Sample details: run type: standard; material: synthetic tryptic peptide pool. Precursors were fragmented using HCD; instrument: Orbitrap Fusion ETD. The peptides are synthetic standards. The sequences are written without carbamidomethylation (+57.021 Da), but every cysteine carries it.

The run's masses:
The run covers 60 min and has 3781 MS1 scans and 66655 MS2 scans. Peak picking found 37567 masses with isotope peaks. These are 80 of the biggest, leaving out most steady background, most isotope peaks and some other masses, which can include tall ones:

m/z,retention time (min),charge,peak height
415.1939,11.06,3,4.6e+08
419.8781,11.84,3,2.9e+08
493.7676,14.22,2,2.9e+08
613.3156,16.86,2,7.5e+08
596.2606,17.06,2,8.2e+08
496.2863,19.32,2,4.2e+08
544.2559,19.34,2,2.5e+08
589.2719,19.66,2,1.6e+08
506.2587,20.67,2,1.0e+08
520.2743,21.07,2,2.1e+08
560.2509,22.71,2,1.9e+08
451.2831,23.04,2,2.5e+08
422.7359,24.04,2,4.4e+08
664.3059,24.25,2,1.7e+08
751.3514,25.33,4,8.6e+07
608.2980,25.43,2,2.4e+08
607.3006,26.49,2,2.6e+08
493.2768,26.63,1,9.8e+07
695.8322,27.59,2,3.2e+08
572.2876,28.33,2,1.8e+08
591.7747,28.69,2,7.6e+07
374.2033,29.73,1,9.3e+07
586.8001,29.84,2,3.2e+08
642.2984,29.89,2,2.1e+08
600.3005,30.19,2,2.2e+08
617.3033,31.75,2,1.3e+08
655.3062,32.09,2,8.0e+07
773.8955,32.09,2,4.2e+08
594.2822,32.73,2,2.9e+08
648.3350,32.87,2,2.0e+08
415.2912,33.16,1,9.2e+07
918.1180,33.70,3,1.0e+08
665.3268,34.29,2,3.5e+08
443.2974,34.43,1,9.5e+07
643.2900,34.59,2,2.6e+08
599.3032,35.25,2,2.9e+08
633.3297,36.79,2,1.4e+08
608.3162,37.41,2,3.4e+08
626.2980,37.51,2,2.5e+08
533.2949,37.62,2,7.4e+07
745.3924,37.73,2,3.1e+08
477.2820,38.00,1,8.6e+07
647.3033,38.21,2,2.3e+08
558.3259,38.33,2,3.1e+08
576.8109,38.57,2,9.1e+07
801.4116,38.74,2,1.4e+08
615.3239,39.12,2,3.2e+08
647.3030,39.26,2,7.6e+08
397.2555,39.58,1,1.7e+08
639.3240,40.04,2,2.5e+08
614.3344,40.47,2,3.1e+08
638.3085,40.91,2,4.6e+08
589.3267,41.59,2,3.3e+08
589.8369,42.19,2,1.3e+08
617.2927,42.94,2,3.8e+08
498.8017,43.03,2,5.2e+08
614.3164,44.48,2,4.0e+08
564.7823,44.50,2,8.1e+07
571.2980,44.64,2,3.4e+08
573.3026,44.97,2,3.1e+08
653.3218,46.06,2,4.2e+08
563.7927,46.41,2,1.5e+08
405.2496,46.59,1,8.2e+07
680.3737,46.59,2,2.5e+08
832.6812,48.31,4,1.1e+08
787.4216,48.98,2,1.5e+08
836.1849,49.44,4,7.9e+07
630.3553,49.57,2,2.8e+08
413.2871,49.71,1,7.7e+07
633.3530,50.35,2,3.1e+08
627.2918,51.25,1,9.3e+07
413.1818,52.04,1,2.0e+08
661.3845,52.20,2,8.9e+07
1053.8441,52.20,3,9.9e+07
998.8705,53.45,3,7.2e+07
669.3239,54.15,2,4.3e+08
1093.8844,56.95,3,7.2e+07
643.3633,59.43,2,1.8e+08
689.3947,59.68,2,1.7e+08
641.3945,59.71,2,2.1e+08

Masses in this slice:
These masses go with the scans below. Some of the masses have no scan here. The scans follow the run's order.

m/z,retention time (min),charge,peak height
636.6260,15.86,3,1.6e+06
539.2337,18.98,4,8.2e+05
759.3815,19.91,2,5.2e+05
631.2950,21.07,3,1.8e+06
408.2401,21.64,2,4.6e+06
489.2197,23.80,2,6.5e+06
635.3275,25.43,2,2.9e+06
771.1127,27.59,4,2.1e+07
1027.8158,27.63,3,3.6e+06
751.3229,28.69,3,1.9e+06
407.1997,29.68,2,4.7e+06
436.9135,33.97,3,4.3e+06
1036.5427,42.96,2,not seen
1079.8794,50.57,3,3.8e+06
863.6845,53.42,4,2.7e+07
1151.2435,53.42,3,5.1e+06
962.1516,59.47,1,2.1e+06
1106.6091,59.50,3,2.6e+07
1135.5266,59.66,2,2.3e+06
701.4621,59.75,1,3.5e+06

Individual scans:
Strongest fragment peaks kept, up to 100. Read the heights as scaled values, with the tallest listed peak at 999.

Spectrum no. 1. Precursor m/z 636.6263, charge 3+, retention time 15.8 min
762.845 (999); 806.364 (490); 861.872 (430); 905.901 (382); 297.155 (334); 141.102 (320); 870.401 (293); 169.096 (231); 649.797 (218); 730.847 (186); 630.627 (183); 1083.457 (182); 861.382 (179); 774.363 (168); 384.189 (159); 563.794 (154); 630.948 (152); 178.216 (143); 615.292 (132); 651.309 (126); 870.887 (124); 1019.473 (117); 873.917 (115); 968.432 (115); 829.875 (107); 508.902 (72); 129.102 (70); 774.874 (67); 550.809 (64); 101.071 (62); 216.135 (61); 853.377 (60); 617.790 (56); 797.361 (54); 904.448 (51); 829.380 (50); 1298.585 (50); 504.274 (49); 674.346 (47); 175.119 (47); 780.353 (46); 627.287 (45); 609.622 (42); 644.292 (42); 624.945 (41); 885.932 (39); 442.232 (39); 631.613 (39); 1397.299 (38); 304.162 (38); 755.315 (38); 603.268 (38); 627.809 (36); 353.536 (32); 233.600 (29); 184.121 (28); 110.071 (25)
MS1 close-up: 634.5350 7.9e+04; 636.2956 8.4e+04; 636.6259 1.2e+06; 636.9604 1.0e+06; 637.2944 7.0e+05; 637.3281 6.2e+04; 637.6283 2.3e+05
Leading candidate: PAQSPESKDSTEM(+15.99)SLER
How sure: confident, 99%
Fragment matches:
y1 175.119
y2 304.162
y4 504.274
y5 651.309
y6 780.353
y8 968.432
y9 1083.457
y11 1298.585
y11++ 649.797
y13++ 762.845
y14++ 806.364
y16++ 905.901
b2 169.096
b3 297.155
b4 384.189
y9-CH4SO 1019.473
y11-CH4SO++ 617.790
y13-CH4SO++ 730.847
y14-CH4SO++ 774.363
y14-H2O++ 797.361
y15-H2O++ 861.382
y15-NH3++ 861.872
y16-CH4SO++ 873.917
a2 141.102
precursor-CH4SO+++ 615.292
precursor-H2O+++ 630.627
precursor-NH3+++ 630.948
internal-SK 216.135
internal-PESK 442.232
internal-PESKDS 644.292
imm(Q) 101.071
y14-CH4SO++ iso1 774.874

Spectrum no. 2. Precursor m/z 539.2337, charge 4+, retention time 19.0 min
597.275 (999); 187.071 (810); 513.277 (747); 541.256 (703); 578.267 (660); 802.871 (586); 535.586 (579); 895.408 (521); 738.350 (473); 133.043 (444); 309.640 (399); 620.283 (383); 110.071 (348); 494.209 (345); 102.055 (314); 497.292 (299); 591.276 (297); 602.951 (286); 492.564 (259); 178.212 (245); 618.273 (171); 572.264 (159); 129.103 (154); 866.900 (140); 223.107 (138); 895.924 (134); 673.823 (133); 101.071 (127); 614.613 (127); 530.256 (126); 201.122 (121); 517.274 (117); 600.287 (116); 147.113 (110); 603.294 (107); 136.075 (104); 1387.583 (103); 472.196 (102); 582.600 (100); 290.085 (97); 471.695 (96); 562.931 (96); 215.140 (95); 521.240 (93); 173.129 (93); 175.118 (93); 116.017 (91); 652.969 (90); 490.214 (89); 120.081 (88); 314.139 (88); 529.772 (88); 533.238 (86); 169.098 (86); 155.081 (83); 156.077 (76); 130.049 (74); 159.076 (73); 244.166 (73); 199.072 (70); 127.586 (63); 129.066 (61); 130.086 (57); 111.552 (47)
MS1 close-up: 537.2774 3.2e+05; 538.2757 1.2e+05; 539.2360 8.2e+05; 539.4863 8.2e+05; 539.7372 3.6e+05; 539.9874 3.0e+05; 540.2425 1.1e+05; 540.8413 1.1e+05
Leading candidate: HSQHQPPHLHFEEQGCEG
How sure: fairly confident, 85%
Fragment matches:
b4 490.214
b5 618.273
b5++ 309.640
b10++ 600.287
b11++ 673.823
b12++ 738.350
b12+++ 492.564
b13++ 802.871
b13+++ 535.586
b14++ 866.900
b14+++ 578.267
b15++ 895.408
b15+++ 597.275
y2-H2O 187.071
internal-CE 290.085
imm(Q) 101.071
imm(E) 102.055
imm(H) 110.071
imm(F) 120.081
imm(C(cam)) 133.043
b15++ iso1 895.924

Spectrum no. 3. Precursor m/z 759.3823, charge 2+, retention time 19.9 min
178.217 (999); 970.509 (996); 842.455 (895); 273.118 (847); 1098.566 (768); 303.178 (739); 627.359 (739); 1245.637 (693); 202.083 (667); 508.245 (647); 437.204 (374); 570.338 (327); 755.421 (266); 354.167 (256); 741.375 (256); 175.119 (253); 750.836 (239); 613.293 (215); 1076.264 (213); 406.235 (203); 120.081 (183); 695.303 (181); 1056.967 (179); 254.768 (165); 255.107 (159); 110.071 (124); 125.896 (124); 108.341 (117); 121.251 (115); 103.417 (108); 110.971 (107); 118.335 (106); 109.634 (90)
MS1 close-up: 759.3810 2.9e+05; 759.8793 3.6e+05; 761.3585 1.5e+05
Leading candidate: NSAFQQSQGPAVQR
How sure: fairly confident, 90%
Fragment matches:
y1 175.119
y2 303.178
y5 570.338
y6 627.359
y7 755.421
y8 842.455
y9 970.509
y10 1098.566
y11 1245.637
b2 202.083
b3 273.118
b3-H2O 255.107
imm(F) 120.081

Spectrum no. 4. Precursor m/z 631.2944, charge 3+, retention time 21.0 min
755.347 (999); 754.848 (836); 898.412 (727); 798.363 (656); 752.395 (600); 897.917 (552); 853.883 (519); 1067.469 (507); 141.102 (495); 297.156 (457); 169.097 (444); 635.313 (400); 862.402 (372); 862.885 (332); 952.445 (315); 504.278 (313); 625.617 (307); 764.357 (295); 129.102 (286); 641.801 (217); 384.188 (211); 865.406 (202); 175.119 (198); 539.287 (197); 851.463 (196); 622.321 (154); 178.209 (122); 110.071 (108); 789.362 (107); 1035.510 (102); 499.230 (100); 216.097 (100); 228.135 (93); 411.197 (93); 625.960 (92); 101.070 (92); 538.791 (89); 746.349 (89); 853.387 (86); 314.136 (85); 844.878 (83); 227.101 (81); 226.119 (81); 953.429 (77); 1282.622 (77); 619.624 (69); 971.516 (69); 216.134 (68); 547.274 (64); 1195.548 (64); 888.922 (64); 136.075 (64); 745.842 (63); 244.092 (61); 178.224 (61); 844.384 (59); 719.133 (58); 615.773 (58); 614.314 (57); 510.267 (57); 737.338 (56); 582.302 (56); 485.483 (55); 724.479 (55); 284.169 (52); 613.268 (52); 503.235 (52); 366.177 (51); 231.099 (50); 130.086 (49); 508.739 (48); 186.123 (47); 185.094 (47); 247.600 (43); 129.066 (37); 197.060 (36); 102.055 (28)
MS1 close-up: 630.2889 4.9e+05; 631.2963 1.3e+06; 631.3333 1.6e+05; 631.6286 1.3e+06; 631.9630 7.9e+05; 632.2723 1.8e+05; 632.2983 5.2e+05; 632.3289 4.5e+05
Compared with scan 1, this peptide measures about 16.00 Da lighter. The peaks in common include that scan's b2, b3, b4, y1 and y4. Moved by the same mass, divided by the ion's charge: scan 1's y5 to 635.313, y6 to 764.357, y8 to 952.445, y9 to 1067.469, y11++ to 641.801.
Leading candidate: PAQSPESKDSTEMSLER
How sure: confident, 99%
Fragment matches:
y1 175.119
y4 504.278
y5 635.313
y6 764.357
y7 865.406
y8 952.445
y9 1067.469
y10 1195.548
y11++ 641.801
y13++ 754.848
y14++ 798.363
y15++ 862.402
y16++ 897.917
b2 169.097
b3 297.156
b4 384.188
y6-H2O 746.349
y13-H2O++ 745.842
y14-H2O++ 789.362
y15-H2O++ 853.387
y15-NH3++ 853.883
b4-H2O 366.177
a2 141.102
precursor-NH3+++ 625.617
internal-SP 185.094
internal-QS 216.097
internal-SK 216.134
internal-PE 227.101
internal-TE 231.099
internal-SPE 314.136
imm(Q) 101.070
imm(E) 102.055
precursor-NH3+++ iso1 625.960
y13++ iso1 755.347
y16++ iso1 898.412

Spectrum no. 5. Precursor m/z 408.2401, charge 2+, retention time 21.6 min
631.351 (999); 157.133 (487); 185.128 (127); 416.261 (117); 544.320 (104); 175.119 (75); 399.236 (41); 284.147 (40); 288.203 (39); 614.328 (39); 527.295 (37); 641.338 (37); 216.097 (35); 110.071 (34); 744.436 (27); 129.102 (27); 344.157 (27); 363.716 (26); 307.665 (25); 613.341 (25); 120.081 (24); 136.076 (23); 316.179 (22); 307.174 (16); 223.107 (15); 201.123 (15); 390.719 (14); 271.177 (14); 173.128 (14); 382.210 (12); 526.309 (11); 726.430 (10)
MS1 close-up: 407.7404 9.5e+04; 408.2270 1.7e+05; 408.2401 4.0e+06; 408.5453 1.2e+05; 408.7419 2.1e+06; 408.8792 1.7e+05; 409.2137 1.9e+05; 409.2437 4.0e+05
Leading candidate: AISQQIR
How sure: fairly confident, 85%
Competing matches: ALSQARGL, doubtful, 15%
Fragment matches (best match):
y1 175.119
y2 288.203
y3 416.261
y4 544.320
y5 631.351
y5++ 316.179
y6 744.436
b2 185.128
y2-NH3 271.177
y4-H2O 526.309
y4-NH3 527.295
y5-H2O 613.341
y5-NH3 614.328
y5-H2O++ 307.174
y5-NH3++ 307.665
y6-H2O 726.430
y6-H2O++ 363.716
b4-H2O 382.210
a2 157.133
precursor-H2O++ 399.236
internal-IS-CO 173.128
internal-IS 201.123
internal-SQ 216.097
internal-SQQ 344.157

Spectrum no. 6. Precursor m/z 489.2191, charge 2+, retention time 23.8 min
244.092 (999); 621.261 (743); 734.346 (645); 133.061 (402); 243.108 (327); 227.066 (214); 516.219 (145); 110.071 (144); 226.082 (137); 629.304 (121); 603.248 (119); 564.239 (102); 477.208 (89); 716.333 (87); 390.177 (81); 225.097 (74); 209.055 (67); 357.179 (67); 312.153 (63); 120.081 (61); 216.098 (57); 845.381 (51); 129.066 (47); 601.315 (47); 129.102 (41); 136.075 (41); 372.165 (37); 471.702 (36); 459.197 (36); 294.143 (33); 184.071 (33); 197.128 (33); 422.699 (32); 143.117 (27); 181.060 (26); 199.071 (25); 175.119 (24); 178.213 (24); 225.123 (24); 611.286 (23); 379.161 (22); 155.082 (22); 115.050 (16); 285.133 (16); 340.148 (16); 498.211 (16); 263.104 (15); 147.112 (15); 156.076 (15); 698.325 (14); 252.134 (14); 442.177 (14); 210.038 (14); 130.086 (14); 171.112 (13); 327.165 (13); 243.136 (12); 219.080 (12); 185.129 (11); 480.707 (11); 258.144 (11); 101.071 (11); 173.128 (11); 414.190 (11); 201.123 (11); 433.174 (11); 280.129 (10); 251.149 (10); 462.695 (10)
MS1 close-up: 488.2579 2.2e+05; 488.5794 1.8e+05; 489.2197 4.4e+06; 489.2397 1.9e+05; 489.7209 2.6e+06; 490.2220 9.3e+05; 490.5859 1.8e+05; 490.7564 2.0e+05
Leading candidate: NELGSSFHS
How sure: tentative, 45%
Competing matches: DQLGSSFHS, tentative, 45%
Fragment matches (best match):
y2 243.108
y3 390.177
y4 477.208
y5 564.239
y6 621.261
y7 734.346
b2 244.092
b3 357.179
y2-H2O 225.097
y3-H2O 372.165
y4-H2O 459.197
y6-H2O 603.248
y7-H2O 716.333
y8-H2O 845.381
b2-H2O 226.082
b2-NH3 227.066
b3-NH3 340.148
a2 216.098
precursor-NH3++ 480.707
internal-LG-CO 143.117
internal-LG 171.112
internal-EL-H2O 225.123
internal-EL 243.136
internal-LGS 258.144
internal-FH 285.133
internal-GSSF 379.161
imm(H) 110.071
imm(F) 120.081

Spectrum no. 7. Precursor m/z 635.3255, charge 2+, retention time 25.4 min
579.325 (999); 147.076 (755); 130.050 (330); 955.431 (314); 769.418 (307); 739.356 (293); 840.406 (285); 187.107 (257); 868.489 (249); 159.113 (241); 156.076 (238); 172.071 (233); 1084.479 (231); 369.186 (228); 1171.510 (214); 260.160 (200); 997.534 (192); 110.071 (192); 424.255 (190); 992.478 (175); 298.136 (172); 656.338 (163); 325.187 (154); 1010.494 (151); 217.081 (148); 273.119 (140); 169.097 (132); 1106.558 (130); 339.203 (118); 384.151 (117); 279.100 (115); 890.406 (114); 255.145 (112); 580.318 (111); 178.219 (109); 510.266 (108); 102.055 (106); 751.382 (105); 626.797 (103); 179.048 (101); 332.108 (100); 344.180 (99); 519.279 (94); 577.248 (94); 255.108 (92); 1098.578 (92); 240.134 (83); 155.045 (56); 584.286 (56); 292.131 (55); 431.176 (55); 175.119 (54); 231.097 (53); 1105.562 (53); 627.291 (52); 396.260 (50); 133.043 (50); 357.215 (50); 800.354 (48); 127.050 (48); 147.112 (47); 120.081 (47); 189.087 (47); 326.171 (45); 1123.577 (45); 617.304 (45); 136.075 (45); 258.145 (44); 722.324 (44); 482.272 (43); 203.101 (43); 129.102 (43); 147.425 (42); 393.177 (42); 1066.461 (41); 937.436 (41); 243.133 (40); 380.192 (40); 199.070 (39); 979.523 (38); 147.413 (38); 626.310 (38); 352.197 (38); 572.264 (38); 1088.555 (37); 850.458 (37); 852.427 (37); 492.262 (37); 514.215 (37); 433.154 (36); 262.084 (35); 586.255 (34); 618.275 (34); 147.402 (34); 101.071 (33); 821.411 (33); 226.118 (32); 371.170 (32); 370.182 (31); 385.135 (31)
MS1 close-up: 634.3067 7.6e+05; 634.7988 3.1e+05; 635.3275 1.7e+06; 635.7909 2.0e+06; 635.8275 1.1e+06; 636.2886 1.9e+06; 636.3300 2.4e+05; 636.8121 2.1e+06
Leading candidate: GNTEVIHTGTLQ
How sure: confident, 99%
Fragment matches:
y1 147.076
y2 260.160
y5 519.279
y6 656.338
y7 769.418
y8 868.489
y9 997.534
y10 1098.578
b2 172.071
b3 273.119
b7 751.382
b8 852.427
b10 1010.494
b11 1123.577
y1-NH3 130.050
y2-NH3 243.133
y3-NH3 344.180
y9-H2O 979.523
b2-NH3 155.045
b3-H2O 255.108
b4-H2O 384.151
b4-NH3 385.135
b10-H2O 992.478
b11-H2O 1105.562
b11-NH3 1106.558
internal-IHT 352.197
imm(Q) 101.071
imm(E) 102.055
imm(H) 110.071

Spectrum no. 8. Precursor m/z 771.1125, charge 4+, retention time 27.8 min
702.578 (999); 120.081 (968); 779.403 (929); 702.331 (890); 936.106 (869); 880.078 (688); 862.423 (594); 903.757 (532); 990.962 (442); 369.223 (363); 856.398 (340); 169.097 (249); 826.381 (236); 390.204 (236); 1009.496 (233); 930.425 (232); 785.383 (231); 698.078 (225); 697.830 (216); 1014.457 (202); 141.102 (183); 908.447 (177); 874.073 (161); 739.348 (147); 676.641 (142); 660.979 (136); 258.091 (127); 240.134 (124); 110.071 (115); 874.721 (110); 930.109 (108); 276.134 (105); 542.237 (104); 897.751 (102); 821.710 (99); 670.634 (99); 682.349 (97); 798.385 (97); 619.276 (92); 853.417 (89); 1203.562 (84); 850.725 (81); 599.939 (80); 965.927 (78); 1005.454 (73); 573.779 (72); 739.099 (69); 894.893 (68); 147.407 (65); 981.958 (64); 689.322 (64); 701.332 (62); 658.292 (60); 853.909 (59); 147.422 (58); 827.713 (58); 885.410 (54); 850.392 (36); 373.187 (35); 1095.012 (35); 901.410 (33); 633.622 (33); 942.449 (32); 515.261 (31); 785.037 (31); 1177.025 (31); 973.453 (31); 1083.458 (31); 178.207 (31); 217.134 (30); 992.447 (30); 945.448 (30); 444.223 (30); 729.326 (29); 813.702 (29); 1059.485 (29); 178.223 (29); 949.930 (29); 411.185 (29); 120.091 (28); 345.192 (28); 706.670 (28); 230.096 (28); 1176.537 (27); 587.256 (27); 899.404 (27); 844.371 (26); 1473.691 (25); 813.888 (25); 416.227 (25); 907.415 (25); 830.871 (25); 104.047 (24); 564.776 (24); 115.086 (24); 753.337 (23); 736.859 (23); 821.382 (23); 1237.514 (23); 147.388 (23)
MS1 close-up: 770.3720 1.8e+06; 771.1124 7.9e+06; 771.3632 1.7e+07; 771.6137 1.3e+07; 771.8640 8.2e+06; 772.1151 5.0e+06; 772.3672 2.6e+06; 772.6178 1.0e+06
Leading candidate: AGFPAASQYAHPCPGPPTAGHTEPPSEPPR
How sure: confident, 99%
Fragment matches:
y3 369.223
y6 682.349
y7 779.403
y7++ 390.204
y8 908.447
y9 1009.496
y10++ 573.779
y11 1203.562
y14++ 736.859
y15++ 785.383
y16++ 813.888
y17++ 862.423
y18++ 942.449
y19++ 990.962
y19+++ 660.979
y20++ 1059.485
y20+++ 706.670
y21++ 1095.012
y22++ 1176.537
y24+++ 856.398
y25+++ 880.078
y26+++ 903.757
y27+++ 936.106
y27++++ 702.331
y28++++ 739.099
b3 276.134
b4 373.187
b5 444.223
b6 515.261
y10-H2O++ 564.776
y17-H2O++ 853.417
y19-H2O++ 981.958
a4 345.192
a5 416.227
internal-PA-CO 141.102
internal-PA 169.097
internal-PC-CO 230.096
internal-PAA 240.134
internal-PC 258.091
internal-EPPS 411.185
imm(H) 110.071
imm(F) 120.081
y27++++ iso1 702.578
y28++++ iso1 739.348
y17-H2O++ iso1 853.909
y22++ iso1 1177.025

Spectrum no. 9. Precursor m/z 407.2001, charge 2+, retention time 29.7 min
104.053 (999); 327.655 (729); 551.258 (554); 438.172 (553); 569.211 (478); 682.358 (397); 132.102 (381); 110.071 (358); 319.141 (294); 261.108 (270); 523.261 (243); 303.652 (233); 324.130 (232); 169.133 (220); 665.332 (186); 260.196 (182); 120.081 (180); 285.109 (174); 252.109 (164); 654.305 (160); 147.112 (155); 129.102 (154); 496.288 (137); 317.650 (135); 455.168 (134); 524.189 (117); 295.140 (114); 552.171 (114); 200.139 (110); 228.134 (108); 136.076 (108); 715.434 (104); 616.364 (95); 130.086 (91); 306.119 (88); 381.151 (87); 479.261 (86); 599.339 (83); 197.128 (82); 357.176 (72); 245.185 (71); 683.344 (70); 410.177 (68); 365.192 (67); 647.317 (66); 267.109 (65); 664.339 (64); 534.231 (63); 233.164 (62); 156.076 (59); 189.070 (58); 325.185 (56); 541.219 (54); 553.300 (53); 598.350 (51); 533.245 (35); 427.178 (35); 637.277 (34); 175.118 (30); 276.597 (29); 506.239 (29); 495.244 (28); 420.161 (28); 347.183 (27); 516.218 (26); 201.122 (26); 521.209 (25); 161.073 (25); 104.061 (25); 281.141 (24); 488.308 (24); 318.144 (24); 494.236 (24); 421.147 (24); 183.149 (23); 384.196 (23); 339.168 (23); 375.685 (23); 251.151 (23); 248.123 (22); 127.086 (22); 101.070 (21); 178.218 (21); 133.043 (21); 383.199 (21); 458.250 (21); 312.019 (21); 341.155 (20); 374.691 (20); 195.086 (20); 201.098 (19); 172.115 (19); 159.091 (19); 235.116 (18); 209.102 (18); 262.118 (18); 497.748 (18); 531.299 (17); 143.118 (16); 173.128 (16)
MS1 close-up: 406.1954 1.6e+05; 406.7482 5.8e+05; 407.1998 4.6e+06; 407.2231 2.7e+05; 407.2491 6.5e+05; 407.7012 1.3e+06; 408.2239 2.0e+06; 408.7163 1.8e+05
Leading candidate: MGEHNLL
How sure: confident, 99%
Fragment matches:
y1 132.102
y2 245.185
y4 496.288
y6 682.358
b2 189.070
b4 455.168
b5 569.211
b5++ 285.109
y4-NH3 479.261
y6-H2O 664.339
y6-NH3 665.332
b5-NH3++ 276.597
a2 161.073
a4 427.178
a5 541.219
internal-GEH-H2O 306.119
internal-GEH 324.130
internal-HNL 365.192
internal-EHN 381.151
internal-GEHN 438.172
internal-EHNL 494.236
imm(M) 104.053
imm(H) 110.071

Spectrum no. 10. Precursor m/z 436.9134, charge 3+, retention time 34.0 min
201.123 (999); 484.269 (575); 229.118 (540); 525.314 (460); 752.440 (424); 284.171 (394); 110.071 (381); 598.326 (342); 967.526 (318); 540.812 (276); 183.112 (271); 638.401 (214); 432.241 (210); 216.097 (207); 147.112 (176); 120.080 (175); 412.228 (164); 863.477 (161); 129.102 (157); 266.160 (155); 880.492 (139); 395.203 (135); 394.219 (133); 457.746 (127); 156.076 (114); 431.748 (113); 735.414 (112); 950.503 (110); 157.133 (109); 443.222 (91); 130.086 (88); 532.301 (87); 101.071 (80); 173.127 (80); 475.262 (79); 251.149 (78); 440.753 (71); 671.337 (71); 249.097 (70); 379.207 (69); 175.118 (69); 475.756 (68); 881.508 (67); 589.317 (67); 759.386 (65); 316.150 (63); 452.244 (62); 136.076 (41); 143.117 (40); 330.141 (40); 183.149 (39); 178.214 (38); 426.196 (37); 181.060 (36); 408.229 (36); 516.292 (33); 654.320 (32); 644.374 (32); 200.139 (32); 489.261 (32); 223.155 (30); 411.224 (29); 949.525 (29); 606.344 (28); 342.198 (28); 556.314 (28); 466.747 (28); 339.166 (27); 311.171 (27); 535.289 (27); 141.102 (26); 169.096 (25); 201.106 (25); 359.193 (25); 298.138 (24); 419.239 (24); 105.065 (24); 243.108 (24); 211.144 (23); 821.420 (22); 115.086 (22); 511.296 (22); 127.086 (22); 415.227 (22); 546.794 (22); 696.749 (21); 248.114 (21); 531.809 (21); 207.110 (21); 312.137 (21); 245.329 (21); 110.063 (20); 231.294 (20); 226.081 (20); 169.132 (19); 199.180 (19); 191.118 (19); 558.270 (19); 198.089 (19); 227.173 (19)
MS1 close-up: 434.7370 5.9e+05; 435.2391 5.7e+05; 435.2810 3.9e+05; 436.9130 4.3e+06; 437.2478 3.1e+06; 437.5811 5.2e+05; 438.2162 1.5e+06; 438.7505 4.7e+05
Leading candidate: LDLSQNLLQHK
How sure: confident, 99%
Fragment matches:
y1 147.112
y2 284.171
y3 412.228
y4 525.314
y5 638.401
y6 752.440
y7 880.492
y7++ 440.753
y8 967.526
y8++ 484.269
y9++ 540.812
y10++ 598.326
b2 229.118
b3 342.198
b6 671.337
y1-H2O 129.102
y1-NH3 130.086
y2-H2O 266.160
y3-H2O 394.219
y3-NH3 395.203
y6-NH3 735.414
y7-NH3 863.477
y7-NH3++ 432.241
y8-H2O 949.525
y8-NH3 950.503
y8-H2O++ 475.262
y8-NH3++ 475.756
y9-H2O++ 531.809
y9-NH3++ 532.301
y10-H2O++ 589.317
b4-H2O 411.224
b6-NH3 654.320
a2 201.123
internal-SQ-H2O 198.089
internal-LL-CO 199.180
internal-SQ 216.097
internal-LL 227.173
internal-QN 243.108
internal-DLS-H2O 298.138
internal-DLS 316.150
internal-SQN 330.141
internal-LQH 379.207
internal-LSQN 443.222
imm(Q) 101.071
imm(H) 110.071
y7 iso1 881.508

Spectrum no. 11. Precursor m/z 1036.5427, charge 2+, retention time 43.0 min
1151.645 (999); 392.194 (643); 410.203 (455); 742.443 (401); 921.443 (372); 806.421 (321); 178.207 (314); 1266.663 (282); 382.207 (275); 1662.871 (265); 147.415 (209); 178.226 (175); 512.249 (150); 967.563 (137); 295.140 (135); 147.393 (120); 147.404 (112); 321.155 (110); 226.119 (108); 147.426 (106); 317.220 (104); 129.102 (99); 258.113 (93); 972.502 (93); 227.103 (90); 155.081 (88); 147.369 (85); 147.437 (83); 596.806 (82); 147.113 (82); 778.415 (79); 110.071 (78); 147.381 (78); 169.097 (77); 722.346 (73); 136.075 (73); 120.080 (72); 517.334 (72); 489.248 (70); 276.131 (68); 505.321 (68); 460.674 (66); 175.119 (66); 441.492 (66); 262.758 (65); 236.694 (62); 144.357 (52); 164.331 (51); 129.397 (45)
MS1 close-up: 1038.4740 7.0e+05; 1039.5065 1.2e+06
Leading candidate: PGPSAPWIDPSPQPQSLGLK
How sure: fairly confident, 90%
Fragment matches:
y1 147.113
y3 317.220
y5 517.334
y7 742.443
y9 967.563
y11 1151.645
y12 1266.663
y15 1662.871
b2 155.081
b5 410.203
b8 806.421
b9 921.443
y1-H2O 129.102
b4-H2O 321.155
b5-H2O 392.194
b6-H2O 489.248
a5 382.207
a8 778.415
internal-AP 169.097
internal-PQ 226.119
internal-PWID 512.249

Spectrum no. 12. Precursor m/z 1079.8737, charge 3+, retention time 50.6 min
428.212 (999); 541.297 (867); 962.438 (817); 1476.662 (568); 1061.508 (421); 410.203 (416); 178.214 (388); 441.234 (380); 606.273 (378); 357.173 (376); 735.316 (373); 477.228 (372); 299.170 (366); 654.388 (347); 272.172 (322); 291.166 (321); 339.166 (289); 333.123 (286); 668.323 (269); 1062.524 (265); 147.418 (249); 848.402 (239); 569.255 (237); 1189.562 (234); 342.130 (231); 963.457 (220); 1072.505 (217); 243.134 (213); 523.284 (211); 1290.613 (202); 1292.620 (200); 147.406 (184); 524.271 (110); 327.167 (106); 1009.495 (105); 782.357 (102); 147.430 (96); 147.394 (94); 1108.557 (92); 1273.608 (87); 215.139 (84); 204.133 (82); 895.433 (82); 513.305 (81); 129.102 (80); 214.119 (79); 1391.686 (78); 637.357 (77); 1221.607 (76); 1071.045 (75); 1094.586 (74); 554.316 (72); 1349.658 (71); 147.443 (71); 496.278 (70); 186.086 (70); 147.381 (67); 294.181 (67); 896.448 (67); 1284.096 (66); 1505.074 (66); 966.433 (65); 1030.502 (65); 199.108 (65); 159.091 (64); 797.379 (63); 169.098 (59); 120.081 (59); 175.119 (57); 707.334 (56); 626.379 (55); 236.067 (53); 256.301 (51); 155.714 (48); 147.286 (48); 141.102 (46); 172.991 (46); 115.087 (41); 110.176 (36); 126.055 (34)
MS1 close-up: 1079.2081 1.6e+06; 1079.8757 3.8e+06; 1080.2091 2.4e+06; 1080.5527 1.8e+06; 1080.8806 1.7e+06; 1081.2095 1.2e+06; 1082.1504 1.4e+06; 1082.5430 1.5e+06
Leading candidate: EINAILPTLEPEDLNVGETQVNLEEGESGK
How sure: confident, 99%
Fragment matches:
y2 204.133
y3 291.166
y5 477.228
y6 606.273
y7 735.316
y8 848.402
y9 962.438
y10 1061.508
y11 1189.562
y12 1290.613
y14 1476.662
y20++ 1072.505
y24++ 1292.620
b2 243.134
b3 357.173
b4 428.212
b5 541.297
b6 654.388
y1-H2O 129.102
y24-NH3++ 1284.096
b3-H2O 339.166
b4-H2O 410.203
b5-H2O 523.284
b5-NH3 524.271
b6-NH3 637.357
a2 215.139
a5 513.305
a6 626.379
internal-NA 186.086
internal-PT 199.108
internal-NV 214.119
internal-INA 299.170
internal-PED 342.130
internal-PTLE 441.234
internal-PEDLN 569.255
internal-PEDLNV 668.323
y9 iso1 963.457
y10 iso1 1062.524

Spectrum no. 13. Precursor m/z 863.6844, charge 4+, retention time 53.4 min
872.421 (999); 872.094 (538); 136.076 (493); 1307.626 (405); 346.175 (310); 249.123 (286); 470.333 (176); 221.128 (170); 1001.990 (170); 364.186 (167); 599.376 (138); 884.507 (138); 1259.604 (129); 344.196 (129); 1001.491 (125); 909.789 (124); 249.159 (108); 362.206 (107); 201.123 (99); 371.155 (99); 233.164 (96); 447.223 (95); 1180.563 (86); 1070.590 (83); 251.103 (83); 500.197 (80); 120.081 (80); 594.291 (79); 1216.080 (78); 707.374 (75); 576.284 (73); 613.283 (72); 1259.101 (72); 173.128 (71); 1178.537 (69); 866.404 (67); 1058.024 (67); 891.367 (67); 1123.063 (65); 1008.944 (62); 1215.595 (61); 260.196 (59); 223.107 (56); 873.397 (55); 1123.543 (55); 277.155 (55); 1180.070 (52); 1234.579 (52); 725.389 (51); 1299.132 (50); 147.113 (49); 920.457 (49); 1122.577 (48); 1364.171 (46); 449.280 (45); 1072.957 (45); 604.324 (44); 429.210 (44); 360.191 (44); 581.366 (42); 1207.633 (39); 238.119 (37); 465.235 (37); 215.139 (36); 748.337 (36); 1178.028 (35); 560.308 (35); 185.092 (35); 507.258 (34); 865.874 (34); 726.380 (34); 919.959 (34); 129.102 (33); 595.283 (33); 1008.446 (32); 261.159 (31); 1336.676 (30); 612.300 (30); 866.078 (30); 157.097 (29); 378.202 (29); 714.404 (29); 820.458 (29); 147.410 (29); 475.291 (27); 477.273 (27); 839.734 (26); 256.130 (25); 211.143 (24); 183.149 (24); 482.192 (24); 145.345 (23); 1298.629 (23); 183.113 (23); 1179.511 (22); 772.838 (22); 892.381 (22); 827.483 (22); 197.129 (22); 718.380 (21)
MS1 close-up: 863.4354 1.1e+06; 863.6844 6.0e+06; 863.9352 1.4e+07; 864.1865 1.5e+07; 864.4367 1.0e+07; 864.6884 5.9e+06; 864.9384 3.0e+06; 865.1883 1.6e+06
Leading candidate: ISYLTFLPSADEIYDCKVEHWGLDEPLLK
How sure: confident, 99%
Fragment matches:
y1 147.113
y2 260.196
y4 470.333
y5 599.376
y6 714.404
y7 827.483
y8 884.507
y9 1070.590
y10 1207.633
y10++ 604.324
y11 1336.676
y12++ 718.380
y15++ 919.959
y16++ 1001.491
y17++ 1058.024
y19++ 1180.070
y20++ 1215.595
y21++ 1259.101
y21+++ 839.734
y22++ 1307.626
y22+++ 872.094
y23++ 1364.171
y23+++ 909.789
b2 201.123
b3 364.186
b4 477.273
b6 725.389
y1-H2O 129.102
y5-H2O 581.366
y22-H2O++ 1298.629
y22-NH3++ 1299.132
b2-H2O 183.113
b3-H2O 346.175
b5-H2O 560.308
b6-H2O 707.374
b7-H2O 820.458
a2 173.128
a4 449.280
internal-PS-CO 157.097
internal-LP-CO 183.149
internal-PS 185.092
internal-LT-H2O 197.129
internal-LP 211.143
internal-LT 215.139
internal-TF-CO 221.128
internal-SY-CO 223.107
internal-FL-CO 233.164
internal-PSA-H2O 238.119
internal-TF 249.123
internal-YL-CO 249.159
internal-SY 251.103
internal-PSA 256.130
internal-FL 261.159
internal-YL 277.155
internal-LTF-H2O 344.196
internal-YLT-H2O 360.191
internal-LTF 362.206
internal-PSAD 371.155
internal-YLT 378.202
internal-SYLT 465.235
internal-LTFL 475.291
internal-PSADE 500.197
internal-PSADEI 613.283
imm(F) 120.081
imm(Y) 136.076
b6 iso1 726.380
y22+++ iso1 872.421
y15++ iso1 920.457
y16++ iso1 1001.990
y19++ iso1 1180.563
y20++ iso1 1216.080
y21++ iso1 1259.604

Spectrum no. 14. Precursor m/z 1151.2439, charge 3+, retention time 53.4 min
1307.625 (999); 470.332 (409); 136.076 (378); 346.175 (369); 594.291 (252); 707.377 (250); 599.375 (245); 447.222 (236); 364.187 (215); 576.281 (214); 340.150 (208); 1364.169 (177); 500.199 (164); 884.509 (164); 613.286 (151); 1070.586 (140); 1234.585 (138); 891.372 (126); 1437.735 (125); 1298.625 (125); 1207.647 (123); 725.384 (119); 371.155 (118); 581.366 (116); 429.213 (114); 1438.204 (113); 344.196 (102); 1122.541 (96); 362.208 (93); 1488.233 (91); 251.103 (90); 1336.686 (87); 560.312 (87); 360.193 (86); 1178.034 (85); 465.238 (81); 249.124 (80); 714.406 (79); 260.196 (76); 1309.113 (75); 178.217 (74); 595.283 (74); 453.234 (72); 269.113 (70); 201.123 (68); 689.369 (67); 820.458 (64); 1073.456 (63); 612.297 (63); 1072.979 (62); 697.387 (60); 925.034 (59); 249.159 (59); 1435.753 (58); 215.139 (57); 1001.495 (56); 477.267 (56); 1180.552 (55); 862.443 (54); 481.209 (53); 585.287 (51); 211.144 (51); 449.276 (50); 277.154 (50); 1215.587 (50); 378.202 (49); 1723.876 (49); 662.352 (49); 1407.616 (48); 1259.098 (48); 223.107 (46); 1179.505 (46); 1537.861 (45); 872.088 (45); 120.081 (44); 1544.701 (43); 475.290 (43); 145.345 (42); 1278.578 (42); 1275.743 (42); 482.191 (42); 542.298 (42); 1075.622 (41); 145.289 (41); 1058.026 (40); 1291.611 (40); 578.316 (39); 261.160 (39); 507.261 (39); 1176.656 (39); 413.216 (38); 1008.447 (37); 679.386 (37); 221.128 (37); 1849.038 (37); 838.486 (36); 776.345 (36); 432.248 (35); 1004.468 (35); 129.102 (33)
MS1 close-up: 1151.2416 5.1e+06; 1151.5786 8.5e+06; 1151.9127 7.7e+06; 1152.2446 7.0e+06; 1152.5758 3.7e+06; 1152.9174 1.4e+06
The same neutral mass as scan 13, in a different charge state and at about the same time. The peaks in common include that scan's y10, y11, y16++, y17++, y20++, y21++, y22++ and y23++.
Leading candidate: ISYLTFLPSADEIYDCKVEHWGLDEPLLK
How sure: confident, 99%
Fragment matches:
y2 260.196
y4 470.332
y5 599.375
y6 714.406
y8 884.509
y9 1070.586
y10 1207.647
y11 1336.686
y12 1435.753
y14 1723.876
y14++ 862.443
y16++ 1001.495
y17++ 1058.026
y18++ 1122.541
y20++ 1215.587
y21++ 1259.098
y22++ 1307.625
y23++ 1364.169
y25++ 1488.233
b2 201.123
b3 364.187
b4 477.267
b5 578.316
b6 725.384
y1-H2O 129.102
y5-H2O 581.366
y22-H2O++ 1298.625
b3-H2O 346.175
b5-H2O 560.312
b6-H2O 707.377
b7-H2O 820.458
a4 449.276
a6 697.387
internal-LP 211.144
internal-LT 215.139
internal-TF-CO 221.128
internal-SY-CO 223.107
internal-TF 249.124
internal-YL-CO 249.159
internal-SY 251.103
internal-FL 261.160
internal-YL 277.154
internal-LTF-H2O 344.196
internal-YLT-H2O 360.193
internal-LTF 362.208
internal-PSAD 371.155
internal-YLT 378.202
internal-SYLT 465.238
internal-LTFL 475.290
internal-PSADE 500.199
internal-PSADEI 613.286
imm(F) 120.081
imm(Y) 136.076

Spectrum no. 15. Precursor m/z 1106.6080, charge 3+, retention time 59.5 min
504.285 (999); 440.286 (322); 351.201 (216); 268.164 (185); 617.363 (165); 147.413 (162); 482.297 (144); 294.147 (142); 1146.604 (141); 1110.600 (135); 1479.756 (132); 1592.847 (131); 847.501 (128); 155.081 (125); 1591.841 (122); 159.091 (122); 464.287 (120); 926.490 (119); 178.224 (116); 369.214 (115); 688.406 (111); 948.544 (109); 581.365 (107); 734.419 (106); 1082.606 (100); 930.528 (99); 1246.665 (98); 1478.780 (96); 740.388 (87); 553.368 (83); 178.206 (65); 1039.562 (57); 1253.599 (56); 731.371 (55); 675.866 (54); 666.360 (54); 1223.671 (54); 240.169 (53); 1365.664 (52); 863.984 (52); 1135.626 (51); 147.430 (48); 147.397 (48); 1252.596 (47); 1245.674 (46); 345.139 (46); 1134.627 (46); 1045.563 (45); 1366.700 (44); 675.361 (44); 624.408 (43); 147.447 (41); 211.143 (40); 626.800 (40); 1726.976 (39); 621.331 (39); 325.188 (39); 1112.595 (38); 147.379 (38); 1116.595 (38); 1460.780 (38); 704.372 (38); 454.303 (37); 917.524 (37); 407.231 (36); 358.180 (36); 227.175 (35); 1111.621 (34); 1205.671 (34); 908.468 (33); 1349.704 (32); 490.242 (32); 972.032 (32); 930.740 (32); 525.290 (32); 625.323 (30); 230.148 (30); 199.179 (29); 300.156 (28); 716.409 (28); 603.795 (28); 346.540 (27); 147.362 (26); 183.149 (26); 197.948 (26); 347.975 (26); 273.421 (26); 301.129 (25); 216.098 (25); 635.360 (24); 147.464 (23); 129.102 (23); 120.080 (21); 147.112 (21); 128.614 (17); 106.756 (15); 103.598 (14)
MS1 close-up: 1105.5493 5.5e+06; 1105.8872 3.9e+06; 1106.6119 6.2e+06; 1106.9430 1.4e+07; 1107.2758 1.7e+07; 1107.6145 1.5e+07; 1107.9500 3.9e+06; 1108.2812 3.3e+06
Leading candidate: LLPHSSVLTWNTEIPGITLVTEDIALPLM(+15.99)K
How sure: confident, 99%
Fragment matches:
y1 147.112
y2 294.147
y3 407.231
y4 504.285
y5 617.363
y6 688.406
y9 1045.563
y10 1146.604
y11 1245.674
y16 1726.976
y16++ 863.984
b2 227.175
b7 734.419
b8 847.501
b9 948.544
b10 1134.627
b12 1349.704
b12++ 675.361
b14 1591.841
y1-H2O 129.102
y2-CH4SO 230.148
y4-CH4SO 440.286
y5-CH4SO 553.368
y6-CH4SO 624.408
y10-CH4SO 1082.606
b7-H2O 716.409
b9-H2O 930.528
b12-H2O++ 666.360
b13-NH3++ 731.371
a2 199.179
internal-PG 155.081
internal-LP-CO 183.149
internal-LP 211.143
internal-NT 216.098
internal-IPG 268.164
internal-DIA 300.156
internal-WN 301.129
internal-NTE 345.139
internal-PLM(+15.99) 358.180
internal-PGIT 369.214
internal-PGITL 482.297
internal-PGITLV 581.365
internal-PHSSVL 621.331
imm(W) 159.091
b12++ iso1 675.866
b10 iso1 1135.626
b14 iso1 1592.847

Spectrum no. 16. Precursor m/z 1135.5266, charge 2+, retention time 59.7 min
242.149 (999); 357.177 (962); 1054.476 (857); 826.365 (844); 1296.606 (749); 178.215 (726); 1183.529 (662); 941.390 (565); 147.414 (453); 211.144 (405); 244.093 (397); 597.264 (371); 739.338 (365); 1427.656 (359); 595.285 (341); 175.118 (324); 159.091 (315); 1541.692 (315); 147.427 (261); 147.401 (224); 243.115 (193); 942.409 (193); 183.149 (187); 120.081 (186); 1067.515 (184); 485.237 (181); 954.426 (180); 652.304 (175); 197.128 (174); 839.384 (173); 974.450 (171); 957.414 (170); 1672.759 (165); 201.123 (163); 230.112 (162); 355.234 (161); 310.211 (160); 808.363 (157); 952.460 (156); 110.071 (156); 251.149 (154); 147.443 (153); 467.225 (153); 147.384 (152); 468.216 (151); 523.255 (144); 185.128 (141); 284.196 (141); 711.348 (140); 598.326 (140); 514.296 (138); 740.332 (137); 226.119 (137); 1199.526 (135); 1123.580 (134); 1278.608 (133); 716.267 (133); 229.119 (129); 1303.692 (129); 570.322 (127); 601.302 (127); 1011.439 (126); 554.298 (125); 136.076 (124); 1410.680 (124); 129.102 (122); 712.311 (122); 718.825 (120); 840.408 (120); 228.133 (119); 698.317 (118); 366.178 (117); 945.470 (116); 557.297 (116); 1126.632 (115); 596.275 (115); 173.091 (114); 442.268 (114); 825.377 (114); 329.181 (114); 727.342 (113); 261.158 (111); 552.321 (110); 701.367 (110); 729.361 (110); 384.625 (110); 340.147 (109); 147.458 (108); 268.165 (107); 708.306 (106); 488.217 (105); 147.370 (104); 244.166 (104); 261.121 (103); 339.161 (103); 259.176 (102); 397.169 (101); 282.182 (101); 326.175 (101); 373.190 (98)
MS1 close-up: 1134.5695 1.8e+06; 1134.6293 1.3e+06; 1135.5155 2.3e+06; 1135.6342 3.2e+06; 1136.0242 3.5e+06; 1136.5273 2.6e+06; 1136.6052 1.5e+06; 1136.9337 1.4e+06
Leading candidate: GALQDLMNMLELDSSGHLDGPG
How sure: confident, 99%
Fragment matches:
y2 173.091
y3 230.112
y6 595.285
y7 652.304
y8 739.338
y9 826.365
y10 941.390
y11 1054.476
y12 1183.529
y13 1296.606
y14 1427.656
y15 1541.692
y16 1672.759
b3 242.149
b5 485.237
b6 598.326
b7 729.361
b9 974.450
y9-H2O 808.363
y13-H2O 1278.608
y18-NH3++ 942.409
b5-H2O 467.225
b5-NH3 468.216
b7-H2O 711.348
b8-H2O 825.377
b9-NH3 957.414
b11-NH3 1199.526
b18-H2O++ 954.426
a6 570.322
a7 701.367
internal-AL 185.128
internal-DL-CO 201.123
internal-DL 229.119
internal-QD 244.093
internal-HL 251.149
internal-LQD 357.177
internal-HLD 366.178
internal-QDLM 488.217
imm(H) 110.071
y8 iso1 740.332

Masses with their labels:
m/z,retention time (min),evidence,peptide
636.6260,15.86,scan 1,PAQSPESKDSTEM(+15.99)SLER
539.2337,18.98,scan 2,HSQHQPPHLHFEEQGCEG
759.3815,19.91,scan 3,NSAFQQSQGPAVQR
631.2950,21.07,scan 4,PAQSPESKDSTEMSLER
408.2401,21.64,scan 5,AISQQIR
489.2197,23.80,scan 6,NELGSSFHS (only a guess)
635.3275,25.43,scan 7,GNTEVIHTGTLQ
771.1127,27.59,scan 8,AGFPAASQYAHPCPGPPTAGHTEPPSEPPR
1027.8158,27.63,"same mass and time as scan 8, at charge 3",AGFPAASQYAHPCPGPPTAGHTEPPSEPPR
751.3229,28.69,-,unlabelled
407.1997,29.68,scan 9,MGEHNLL
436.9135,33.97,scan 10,LDLSQNLLQHK
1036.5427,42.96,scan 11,PGPSAPWIDPSPQPQSLGLK
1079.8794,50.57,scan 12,EINAILPTLEPEDLNVGETQVNLEEGESGK
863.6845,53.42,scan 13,ISYLTFLPSADEIYDCKVEHWGLDEPLLK
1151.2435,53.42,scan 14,ISYLTFLPSADEIYDCKVEHWGLDEPLLK
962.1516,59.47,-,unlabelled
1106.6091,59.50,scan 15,LLPHSSVLTWNTEIPGITLVTEDIALPLM(+15.99)K
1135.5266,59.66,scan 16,GALQDLMNMLELDSSGHLDGPG
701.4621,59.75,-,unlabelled